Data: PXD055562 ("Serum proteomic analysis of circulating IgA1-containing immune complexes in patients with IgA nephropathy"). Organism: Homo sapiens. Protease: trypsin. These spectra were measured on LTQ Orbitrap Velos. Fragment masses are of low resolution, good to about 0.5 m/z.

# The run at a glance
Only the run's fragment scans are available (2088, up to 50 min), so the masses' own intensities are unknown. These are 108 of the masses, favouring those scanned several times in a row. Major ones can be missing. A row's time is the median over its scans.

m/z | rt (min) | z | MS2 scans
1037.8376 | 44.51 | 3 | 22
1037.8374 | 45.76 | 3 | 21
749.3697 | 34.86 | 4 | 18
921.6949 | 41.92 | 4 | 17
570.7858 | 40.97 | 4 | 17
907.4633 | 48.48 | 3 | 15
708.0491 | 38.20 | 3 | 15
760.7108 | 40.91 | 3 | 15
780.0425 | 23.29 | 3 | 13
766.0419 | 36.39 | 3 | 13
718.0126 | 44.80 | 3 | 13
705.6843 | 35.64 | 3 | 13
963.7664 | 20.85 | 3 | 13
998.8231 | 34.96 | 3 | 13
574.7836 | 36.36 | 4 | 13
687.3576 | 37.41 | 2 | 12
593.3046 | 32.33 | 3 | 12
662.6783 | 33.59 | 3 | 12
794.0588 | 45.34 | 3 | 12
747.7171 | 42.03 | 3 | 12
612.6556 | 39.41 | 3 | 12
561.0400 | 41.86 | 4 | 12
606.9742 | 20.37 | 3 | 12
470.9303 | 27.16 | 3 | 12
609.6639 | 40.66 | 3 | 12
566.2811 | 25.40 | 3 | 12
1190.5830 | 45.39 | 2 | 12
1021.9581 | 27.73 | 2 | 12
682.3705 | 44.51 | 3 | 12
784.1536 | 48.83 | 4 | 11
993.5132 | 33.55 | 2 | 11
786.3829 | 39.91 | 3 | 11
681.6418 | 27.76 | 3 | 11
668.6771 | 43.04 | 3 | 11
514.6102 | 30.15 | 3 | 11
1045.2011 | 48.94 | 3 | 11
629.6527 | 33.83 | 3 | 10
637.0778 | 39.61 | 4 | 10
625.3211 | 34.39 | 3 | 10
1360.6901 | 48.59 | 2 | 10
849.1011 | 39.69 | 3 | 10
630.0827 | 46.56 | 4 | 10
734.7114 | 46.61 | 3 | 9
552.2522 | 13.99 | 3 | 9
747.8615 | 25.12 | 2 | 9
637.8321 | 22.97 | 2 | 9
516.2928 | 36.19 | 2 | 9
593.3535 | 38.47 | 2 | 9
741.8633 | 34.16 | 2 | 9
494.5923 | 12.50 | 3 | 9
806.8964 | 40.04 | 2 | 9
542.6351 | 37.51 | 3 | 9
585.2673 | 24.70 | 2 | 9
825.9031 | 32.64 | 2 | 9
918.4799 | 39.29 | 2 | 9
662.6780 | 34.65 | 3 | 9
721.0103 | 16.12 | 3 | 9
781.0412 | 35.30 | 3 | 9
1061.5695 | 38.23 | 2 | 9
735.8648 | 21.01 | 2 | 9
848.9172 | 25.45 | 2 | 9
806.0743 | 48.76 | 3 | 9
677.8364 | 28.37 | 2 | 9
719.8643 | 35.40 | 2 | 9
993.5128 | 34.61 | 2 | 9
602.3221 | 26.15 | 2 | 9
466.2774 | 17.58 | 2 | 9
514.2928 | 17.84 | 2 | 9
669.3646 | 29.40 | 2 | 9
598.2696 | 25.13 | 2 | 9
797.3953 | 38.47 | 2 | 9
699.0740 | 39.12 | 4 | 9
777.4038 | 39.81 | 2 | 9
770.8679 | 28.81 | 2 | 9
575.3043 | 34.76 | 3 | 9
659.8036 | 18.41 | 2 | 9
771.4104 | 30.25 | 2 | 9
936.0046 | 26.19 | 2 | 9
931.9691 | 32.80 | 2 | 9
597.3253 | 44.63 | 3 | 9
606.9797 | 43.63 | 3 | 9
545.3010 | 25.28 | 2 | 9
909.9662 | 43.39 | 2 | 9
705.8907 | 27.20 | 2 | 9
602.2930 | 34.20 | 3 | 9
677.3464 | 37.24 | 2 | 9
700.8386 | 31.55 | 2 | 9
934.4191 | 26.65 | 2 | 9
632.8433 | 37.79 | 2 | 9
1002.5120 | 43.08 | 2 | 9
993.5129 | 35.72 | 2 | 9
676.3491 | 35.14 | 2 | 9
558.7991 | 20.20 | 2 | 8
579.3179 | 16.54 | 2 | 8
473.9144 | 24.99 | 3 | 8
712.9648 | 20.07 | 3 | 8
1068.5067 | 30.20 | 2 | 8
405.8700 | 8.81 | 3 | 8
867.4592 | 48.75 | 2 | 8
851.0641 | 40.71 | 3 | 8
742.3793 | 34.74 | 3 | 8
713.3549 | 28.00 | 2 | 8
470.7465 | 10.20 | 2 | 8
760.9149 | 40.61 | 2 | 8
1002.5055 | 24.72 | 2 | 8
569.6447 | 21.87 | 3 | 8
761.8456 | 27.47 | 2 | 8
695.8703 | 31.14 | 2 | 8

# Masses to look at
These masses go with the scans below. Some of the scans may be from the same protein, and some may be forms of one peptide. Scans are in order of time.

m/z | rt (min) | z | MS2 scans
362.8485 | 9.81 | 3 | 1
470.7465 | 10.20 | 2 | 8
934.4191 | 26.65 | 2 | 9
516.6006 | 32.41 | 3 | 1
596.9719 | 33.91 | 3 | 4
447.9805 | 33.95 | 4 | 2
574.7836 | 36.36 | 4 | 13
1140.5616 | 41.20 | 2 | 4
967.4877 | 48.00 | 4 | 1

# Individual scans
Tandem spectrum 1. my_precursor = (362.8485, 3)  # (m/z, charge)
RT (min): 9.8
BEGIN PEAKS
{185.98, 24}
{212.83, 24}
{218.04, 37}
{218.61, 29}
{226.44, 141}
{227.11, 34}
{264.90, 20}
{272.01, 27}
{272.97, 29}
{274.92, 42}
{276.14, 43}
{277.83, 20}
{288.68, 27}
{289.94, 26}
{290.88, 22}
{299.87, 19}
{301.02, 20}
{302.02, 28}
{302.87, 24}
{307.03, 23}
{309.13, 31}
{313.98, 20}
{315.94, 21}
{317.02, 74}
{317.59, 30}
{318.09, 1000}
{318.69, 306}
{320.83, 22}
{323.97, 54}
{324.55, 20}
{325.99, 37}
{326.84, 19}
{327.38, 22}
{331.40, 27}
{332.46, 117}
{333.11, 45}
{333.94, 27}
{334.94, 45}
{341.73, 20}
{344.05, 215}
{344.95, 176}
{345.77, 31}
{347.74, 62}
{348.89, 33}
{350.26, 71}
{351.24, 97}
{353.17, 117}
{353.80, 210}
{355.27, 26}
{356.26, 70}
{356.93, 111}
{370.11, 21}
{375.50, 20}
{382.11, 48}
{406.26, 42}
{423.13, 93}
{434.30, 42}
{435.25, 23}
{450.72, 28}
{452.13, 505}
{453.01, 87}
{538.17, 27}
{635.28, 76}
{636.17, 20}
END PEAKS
Possible sequences:
#1 KHADPDFTR (confidence 0.95)
Protein: Inter-alpha-trypsin inhibitor heavy chain H2 (ITIH2, P19823)
Peak labels:
- 318.09: y5 2+
- 452.13: b4
- 226.44: b4 2+
- 332.46: b6 2+
- 356.93: parent-H2O 3+
- 423.13: y3
- 453.01: b4 M+1
- 635.28: y5
- 276.14: y2
- 538.17: y4
- 636.17: y5 M+1

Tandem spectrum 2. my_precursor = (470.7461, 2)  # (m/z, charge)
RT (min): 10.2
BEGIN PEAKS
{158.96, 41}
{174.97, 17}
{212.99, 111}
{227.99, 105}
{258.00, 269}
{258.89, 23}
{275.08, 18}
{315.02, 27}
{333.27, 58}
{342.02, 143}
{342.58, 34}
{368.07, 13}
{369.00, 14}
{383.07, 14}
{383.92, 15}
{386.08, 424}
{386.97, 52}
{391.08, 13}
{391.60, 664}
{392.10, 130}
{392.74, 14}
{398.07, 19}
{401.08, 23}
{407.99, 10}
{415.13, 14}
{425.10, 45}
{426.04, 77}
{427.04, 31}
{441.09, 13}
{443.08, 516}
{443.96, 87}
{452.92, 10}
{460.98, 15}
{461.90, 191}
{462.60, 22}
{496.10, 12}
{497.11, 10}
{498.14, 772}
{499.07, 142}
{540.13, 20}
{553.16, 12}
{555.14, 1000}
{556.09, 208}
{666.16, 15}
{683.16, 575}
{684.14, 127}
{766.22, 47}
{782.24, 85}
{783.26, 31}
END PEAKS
Possible sequences:
#1 SAVQGPPER (confidence 0.99)
Protein: Immunoglobulin heavy constant alpha 1 (IGHA1, P01876) (or a close relative)
Peak labels:
- 555.14: y5
- 498.14: y4
- 391.60: y7 2+
- 683.16: y6
- 443.08: b5
- 386.08: b4
- 258.00: b3
- 556.09: y5 M+1
- 461.90: parent-H2O 2+
- 342.02: y6 2+
- 499.07: y4 M+1
- 684.14: y6 M+1
- 443.96: b5 M+1
- 782.24: y7
- 426.04: b5-NH3
- 386.97: b4 M+1
- 766.22: b8
- 425.10: b5-H2O
- 158.96: b2
- 783.26: y7 M+1
- 401.08: y3
- 540.13: b6
- 174.97: y1

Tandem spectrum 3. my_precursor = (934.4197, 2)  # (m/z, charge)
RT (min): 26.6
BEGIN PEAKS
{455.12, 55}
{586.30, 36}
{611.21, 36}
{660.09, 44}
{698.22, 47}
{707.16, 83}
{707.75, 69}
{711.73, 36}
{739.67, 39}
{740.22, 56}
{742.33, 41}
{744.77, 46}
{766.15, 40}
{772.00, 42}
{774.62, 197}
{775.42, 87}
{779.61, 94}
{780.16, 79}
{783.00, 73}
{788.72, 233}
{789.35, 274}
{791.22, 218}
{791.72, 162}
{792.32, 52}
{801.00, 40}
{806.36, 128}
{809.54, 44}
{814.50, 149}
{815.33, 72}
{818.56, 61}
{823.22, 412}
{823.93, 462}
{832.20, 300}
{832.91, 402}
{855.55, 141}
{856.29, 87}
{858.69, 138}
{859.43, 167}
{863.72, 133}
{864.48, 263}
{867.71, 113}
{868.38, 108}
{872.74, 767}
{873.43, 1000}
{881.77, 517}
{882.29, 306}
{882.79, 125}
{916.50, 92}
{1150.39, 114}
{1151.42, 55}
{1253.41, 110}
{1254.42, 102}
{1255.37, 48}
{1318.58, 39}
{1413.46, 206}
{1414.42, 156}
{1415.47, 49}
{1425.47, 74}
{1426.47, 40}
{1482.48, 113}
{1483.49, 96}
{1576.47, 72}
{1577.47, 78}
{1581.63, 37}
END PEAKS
Relative to scan 2, the neutral mass is about 927.35 Da heavier. Moved by the same mass, divided by the ion's charge: scan 2's y4 to 1425.47 (y13 here), y5 to 1482.48 (y14 here), y7 2+ to 855.55 (y16 2+ here).
Possible sequences:
#1 SAVQGPPERDLCGCYSVS (confidence 0.98)
Protein: Immunoglobulin heavy constant alpha 1 (IGHA1, P01876) (or a close relative)
Peak labels:
- 881.77: b17 2+ or y17-H2O 2+
- 832.20: b16 2+
- 1413.46: b14
- 1414.42: b14 M+1
- 855.55: y16 2+
- 1150.39: b11
- 1482.48: y14
- 1253.41: b12
- 1254.42: b12 M+1
- 1483.49: y14 M+1
- 1425.47: y13
- 455.12: y4
- 1151.42: b11 M+1
- 1426.47: y13 M+1

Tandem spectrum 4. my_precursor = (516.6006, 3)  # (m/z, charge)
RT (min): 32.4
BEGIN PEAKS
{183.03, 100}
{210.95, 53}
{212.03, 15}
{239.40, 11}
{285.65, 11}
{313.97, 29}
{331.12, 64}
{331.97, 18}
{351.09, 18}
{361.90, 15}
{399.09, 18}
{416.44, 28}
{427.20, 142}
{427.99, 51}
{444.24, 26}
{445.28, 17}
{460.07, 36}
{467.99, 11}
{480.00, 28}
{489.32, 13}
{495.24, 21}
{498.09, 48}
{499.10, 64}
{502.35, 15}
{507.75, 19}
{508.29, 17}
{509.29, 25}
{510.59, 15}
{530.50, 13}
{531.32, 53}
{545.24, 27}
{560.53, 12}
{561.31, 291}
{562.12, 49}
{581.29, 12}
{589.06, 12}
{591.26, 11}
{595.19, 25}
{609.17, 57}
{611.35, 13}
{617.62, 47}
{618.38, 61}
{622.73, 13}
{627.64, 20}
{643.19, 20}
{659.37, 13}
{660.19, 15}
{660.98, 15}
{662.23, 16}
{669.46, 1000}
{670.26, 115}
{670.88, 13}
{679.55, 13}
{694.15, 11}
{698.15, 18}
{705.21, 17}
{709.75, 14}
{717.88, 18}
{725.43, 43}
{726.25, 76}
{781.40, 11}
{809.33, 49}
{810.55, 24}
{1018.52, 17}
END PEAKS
Possible sequences:
#1 PICLPSKDYAEVGR (confidence 0.99)
Protein: Haptoglobin (HP, P00738)
Peak labels:
- 669.46: y12 2+
- 561.31: y10 2+
- 427.20: b4
- 183.03: a2
- 331.12: y3
- 531.32: y5
- 210.95: b2
- 809.33: y7
- 617.62: y11 2+
- 509.29: b9 2+

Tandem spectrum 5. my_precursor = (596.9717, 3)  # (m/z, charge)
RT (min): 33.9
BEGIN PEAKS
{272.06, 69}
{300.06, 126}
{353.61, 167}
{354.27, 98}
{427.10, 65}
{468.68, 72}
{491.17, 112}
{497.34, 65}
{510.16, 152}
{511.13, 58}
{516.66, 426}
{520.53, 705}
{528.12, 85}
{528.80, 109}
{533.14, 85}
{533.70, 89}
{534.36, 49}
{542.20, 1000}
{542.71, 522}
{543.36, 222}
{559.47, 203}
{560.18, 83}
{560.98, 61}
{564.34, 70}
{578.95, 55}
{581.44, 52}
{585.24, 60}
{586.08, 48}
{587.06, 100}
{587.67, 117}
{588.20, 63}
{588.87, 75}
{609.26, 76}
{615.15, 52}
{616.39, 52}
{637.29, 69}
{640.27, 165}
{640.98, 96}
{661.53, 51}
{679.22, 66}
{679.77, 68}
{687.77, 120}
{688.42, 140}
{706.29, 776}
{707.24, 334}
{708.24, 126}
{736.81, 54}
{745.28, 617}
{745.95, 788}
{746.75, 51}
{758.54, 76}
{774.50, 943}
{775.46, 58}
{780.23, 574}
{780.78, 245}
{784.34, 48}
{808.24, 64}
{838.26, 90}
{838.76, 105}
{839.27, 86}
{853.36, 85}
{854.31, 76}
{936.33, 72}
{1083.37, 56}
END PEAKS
Possible sequences:
#1 LWDQQHKFPVFMGR (confidence 0.99)
Protein: Plasma protease C1 inhibitor (SERPING1, P05155)
Peak labels:
- 542.20: b8 2+
- 706.29: y6
- 745.28: y12 2+
- 707.24: y6 M+1
- 353.61: y6 2+
- 640.27: b10 2+
- 510.16: y4
- 300.06: b2
- 687.77: y11 2+
- 491.17: y8 2+
- 838.76: y13 2+
- 853.36: y7
- 560.18: y9 2+
- 609.26: y5
- 936.33: b7
- 468.68: b7 2+
- 808.24: b6
- 511.13: y4 M+1
- 1083.37: b8

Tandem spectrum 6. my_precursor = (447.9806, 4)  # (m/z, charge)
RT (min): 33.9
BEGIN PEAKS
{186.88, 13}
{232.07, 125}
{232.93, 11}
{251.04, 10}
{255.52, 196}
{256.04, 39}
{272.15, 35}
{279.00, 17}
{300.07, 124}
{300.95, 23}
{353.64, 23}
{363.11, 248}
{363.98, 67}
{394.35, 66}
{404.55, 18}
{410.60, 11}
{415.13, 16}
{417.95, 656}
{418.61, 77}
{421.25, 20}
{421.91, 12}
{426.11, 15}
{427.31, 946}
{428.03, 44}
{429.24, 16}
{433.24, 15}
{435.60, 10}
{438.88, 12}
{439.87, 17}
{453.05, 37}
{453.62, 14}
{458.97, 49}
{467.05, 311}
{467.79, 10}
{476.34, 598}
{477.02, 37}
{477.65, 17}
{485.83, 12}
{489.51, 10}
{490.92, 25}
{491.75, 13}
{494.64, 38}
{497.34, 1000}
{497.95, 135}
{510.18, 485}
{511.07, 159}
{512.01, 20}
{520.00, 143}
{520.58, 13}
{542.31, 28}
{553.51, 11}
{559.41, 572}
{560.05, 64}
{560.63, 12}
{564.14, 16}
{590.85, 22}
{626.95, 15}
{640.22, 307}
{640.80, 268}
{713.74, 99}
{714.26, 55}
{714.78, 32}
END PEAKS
Same neutral mass as scan 5, in a different charge state and at about the same time. Shared peaks include scan 5's b2, b8 2+, b10 2+, y4 and y6 2+.
Possible sequences:
#1 LWDQQHKFPVFMGR (confidence 0.99)
Protein: Plasma protease C1 inhibitor (SERPING1, P05155)
Peak labels:
- 497.34: y12 3+
- 427.31: y7 2+
- 476.34: b11 3+
- 559.41: y13 3+ or y9 2+
- 510.18: y4
- 640.22: b10 2+
- 363.11: y3
- 255.52: y4 2+
- 511.07: y4 M+1
- 520.00: b12 3+
- 232.07: y2
- 300.07: b2
- 713.74: b11 2+
- 363.98: y3 M+1
- 542.31: b8 2+
- 353.64: y6 2+
- 590.85: b9 2+

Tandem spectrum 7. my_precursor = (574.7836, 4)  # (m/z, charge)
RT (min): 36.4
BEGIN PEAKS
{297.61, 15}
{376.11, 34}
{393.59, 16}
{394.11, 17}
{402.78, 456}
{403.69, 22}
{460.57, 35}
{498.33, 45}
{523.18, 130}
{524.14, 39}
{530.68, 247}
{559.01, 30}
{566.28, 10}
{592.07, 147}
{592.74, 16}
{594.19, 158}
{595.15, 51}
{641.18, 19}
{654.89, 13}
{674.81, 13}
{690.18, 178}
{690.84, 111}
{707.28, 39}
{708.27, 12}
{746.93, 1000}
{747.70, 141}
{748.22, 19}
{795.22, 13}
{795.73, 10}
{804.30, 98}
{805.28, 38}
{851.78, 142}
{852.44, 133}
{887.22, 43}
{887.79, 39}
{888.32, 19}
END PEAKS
Possible sequences:
#1 KGDTFSCM(ox)VGHEALPLAFTQK (confidence 0.90)
Protein: Immunoglobulin heavy constant alpha 1 (IGHA1, P01876)
Peak labels:
- 746.93: b14 2+
- 402.78: y7 2+
- 530.68: b15 3+
- 690.18: b13 2+
- 594.19: y5
- 592.07: b17 3+
- 851.78: b16 2+
- 523.18: y4
- 804.30: y7
- 595.15: y5 M+1
- 887.22: b17 2+
- 707.28: y6
- 524.14: y4 M+1
- 805.28: y7 M+1
- 376.11: y3
- 708.27: y6 M+1

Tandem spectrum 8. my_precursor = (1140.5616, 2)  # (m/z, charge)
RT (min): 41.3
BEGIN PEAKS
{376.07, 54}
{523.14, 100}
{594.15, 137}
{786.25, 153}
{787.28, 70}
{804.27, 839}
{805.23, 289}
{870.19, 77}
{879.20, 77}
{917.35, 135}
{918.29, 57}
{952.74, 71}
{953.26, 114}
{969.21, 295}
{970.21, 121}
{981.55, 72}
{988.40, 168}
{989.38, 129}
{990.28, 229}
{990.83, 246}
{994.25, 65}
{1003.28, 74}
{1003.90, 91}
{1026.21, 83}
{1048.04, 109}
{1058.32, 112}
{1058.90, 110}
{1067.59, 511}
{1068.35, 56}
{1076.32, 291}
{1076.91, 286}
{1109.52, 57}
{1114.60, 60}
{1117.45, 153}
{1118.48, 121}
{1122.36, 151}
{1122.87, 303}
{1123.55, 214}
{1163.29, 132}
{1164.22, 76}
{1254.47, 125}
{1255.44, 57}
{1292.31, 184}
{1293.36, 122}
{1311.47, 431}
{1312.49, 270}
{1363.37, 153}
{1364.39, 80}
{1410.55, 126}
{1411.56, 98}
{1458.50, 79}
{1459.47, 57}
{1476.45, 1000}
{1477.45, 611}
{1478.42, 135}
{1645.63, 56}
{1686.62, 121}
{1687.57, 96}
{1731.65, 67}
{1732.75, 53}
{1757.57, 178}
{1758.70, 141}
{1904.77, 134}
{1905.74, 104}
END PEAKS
Relative to scan 7, this peptide measures about 16.00 Da lighter. Recurring here: that scan's y3, y4, y5 and y7. Shifted by that mass, divided by the ion's charge: scan 7's b17 2+ to 879.20.
Possible sequences:
#1 KGDTFSCMVGHEALPLAFTQK (confidence 0.99)
Protein: Immunoglobulin heavy constant alpha 1 (IGHA1, P01876)
Peak labels:
- 1476.45: b14
- 804.27: y7
- 1477.45: b14 M+1
- 1067.59: b20 2+ or y20-H2O 2+
- 1311.47: y12
- 969.21: b9
- 1076.32: y20 2+
- 805.23: y7 M+1
- 1312.49: y12 M+1
- 990.83: y18 2+
- 1292.31: b12
- 1757.57: b17
- 988.40: y9
- 786.25: y7-H2O
- 1117.45: y10
- 1363.37: b13
- 1758.70: b17 M+1
- 594.15: y5
- 917.35: y8
- 1904.77: b18
- 1163.29: b11
- 989.38: y9 M+1
- 1410.55: y13
- 1254.47: y11
- 1293.36: b12 M+1
- 1118.48: y10 M+1
- 1686.62: b16
- 970.21: b9 M+1
- 1048.04: y19 2+
- 1905.74: b18 M+1
- 523.14: y4
- 1411.56: y13 M+1
- 1687.57: b16 M+1
- 1026.21: b10
- 1364.39: b13 M+1
- 1458.50: b14-H2O
- 870.19: b8
- 879.20: b17 2+
- 1164.22: b11 M+1
- 1003.28: b19 2+
- 952.74: b18 2+
- 1731.65: y16
- 994.25: b19-H2O 2+
- 1255.44: y11 M+1
- 918.29: y8 M+1
- 376.07: y3
- 1732.75: y16 M+1

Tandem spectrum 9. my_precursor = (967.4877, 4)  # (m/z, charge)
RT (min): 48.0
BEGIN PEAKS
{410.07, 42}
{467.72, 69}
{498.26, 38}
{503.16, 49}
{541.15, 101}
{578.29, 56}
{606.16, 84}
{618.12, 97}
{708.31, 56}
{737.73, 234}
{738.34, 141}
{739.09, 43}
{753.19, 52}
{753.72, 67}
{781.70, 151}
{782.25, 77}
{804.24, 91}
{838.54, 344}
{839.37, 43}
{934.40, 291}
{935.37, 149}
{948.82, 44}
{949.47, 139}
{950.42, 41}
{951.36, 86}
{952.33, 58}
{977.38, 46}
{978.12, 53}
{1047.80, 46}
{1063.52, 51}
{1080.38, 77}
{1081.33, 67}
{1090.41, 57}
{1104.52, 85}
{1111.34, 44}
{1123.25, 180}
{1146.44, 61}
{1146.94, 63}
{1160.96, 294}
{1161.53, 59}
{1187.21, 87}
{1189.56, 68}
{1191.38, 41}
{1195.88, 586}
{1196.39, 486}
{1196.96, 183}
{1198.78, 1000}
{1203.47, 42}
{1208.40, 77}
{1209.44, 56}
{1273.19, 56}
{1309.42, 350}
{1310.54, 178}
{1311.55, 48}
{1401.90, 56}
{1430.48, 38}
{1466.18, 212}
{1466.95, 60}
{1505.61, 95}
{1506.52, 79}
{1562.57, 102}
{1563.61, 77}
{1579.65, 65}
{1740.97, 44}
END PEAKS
Possible sequences: not identified

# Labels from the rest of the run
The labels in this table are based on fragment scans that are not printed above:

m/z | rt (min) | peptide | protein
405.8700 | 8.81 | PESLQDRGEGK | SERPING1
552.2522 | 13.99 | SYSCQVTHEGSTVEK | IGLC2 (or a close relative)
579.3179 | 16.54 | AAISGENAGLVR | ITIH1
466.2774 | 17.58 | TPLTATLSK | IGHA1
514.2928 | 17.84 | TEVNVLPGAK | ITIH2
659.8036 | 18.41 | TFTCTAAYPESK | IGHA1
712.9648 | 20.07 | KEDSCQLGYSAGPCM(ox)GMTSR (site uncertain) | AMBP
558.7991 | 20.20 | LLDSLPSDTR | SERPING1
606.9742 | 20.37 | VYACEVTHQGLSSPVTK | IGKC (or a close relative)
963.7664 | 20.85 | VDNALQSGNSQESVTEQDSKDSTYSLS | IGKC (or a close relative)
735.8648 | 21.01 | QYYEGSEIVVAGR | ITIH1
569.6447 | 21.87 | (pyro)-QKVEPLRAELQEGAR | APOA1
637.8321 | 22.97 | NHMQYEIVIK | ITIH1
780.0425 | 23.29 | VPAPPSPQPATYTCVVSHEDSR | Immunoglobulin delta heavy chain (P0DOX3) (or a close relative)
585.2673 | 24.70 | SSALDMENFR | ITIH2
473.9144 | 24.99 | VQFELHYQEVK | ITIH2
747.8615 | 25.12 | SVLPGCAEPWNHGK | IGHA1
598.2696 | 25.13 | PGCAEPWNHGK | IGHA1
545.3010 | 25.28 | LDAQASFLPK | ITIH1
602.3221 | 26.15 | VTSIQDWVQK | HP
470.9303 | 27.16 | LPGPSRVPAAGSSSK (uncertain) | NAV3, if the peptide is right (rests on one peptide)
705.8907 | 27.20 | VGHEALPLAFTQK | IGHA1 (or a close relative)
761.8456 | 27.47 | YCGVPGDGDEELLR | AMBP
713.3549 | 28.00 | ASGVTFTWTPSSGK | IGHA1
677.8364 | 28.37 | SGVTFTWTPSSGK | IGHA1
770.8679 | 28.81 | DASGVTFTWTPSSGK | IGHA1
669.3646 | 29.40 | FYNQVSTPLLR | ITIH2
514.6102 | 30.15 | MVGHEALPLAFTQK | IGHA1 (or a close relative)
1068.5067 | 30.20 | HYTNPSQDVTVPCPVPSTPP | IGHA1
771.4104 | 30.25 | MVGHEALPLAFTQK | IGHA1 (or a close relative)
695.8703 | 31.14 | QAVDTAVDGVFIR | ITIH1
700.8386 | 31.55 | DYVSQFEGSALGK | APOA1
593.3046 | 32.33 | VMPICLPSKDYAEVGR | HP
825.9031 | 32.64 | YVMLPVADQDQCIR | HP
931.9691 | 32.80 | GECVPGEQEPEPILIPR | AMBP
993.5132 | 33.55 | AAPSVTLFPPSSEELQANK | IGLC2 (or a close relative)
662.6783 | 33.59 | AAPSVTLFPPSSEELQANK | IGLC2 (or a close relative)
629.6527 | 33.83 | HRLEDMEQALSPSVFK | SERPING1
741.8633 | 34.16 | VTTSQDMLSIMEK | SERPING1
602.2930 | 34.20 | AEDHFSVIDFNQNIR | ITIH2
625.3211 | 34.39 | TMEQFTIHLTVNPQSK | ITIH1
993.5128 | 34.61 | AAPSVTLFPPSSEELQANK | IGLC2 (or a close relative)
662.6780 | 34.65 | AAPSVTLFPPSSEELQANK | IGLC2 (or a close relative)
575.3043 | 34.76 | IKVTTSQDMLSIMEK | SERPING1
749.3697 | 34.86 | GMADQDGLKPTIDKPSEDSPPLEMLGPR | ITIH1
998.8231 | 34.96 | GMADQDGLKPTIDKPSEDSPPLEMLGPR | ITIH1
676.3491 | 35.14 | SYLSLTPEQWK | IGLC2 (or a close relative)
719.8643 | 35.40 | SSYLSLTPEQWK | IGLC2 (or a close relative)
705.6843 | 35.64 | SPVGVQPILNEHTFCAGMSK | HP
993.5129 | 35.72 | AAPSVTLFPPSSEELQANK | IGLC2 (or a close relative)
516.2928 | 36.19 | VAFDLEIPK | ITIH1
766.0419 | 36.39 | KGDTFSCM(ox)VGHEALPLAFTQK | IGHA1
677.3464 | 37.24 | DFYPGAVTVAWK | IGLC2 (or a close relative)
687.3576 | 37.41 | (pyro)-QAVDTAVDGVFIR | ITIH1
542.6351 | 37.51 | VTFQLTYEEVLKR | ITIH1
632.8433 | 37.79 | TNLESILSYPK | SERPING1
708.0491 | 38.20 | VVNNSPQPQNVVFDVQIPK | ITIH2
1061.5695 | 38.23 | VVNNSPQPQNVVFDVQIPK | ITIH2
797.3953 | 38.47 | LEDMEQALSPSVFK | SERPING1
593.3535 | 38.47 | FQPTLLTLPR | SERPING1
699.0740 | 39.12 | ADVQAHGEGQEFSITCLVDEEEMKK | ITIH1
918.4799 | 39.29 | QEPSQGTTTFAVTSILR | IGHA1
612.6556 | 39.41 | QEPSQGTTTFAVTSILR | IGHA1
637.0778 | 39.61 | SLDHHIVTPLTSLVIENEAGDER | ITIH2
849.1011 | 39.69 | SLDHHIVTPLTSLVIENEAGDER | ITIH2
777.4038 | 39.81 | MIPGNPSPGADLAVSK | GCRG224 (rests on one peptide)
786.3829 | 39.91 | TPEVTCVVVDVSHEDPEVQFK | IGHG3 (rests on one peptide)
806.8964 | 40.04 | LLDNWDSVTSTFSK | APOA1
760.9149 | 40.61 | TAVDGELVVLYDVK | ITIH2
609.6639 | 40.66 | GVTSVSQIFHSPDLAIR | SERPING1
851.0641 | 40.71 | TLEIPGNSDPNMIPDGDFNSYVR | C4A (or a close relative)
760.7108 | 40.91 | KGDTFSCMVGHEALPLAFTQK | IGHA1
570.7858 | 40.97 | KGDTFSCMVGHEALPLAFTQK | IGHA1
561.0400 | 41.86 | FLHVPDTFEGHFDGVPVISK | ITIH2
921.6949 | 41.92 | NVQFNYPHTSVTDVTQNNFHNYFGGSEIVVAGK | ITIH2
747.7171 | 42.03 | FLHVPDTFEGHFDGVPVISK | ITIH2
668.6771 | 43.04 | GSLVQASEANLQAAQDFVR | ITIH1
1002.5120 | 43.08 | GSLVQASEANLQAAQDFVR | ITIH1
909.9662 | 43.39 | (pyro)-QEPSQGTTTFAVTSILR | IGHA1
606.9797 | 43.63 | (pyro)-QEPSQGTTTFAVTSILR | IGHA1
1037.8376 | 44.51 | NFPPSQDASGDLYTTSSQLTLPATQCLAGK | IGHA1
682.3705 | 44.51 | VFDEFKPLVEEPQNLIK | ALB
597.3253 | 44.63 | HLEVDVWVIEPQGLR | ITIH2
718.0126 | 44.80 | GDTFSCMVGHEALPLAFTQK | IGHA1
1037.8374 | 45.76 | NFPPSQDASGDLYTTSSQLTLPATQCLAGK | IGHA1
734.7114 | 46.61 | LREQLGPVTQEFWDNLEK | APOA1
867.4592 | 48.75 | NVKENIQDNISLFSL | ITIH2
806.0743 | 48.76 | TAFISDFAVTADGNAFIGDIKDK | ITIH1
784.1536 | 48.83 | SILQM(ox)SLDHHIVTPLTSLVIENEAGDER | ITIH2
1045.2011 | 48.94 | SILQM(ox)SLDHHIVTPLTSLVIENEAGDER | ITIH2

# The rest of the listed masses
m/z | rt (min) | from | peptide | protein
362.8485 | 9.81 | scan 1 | KHADPDFTR | ITIH2
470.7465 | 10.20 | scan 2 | SAVQGPPER | IGHA1 (or a close relative)
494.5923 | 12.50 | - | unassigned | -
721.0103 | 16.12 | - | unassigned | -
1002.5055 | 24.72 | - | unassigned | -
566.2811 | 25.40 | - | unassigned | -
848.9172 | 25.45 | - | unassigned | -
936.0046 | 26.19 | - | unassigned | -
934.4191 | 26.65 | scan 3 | SAVQGPPERDLCGCYSVS | IGHA1 (or a close relative)
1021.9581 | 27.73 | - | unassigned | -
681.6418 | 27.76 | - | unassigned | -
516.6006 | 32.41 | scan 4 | PICLPSKDYAEVGR | HP
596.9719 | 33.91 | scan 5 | LWDQQHKFPVFMGR | SERPING1
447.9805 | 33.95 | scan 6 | LWDQQHKFPVFMGR | SERPING1
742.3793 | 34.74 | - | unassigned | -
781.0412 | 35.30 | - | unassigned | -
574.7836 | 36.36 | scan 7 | KGDTFSCM(ox)VGHEALPLAFTQK | IGHA1
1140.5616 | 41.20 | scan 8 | KGDTFSCMVGHEALPLAFTQK | IGHA1
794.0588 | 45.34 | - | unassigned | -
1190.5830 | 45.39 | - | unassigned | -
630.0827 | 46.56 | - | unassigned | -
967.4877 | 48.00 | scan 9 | unassigned | -
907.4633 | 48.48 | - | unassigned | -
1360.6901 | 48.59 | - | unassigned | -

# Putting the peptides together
- Scans 2, 3, 7 and 8: 3 peptides of Immunoglobulin heavy constant alpha 1 (IGHA1, P01876). These scans cover residues 169-186 and 307-327 of its 398 residues. 2 of the peptides could also come from a close relative.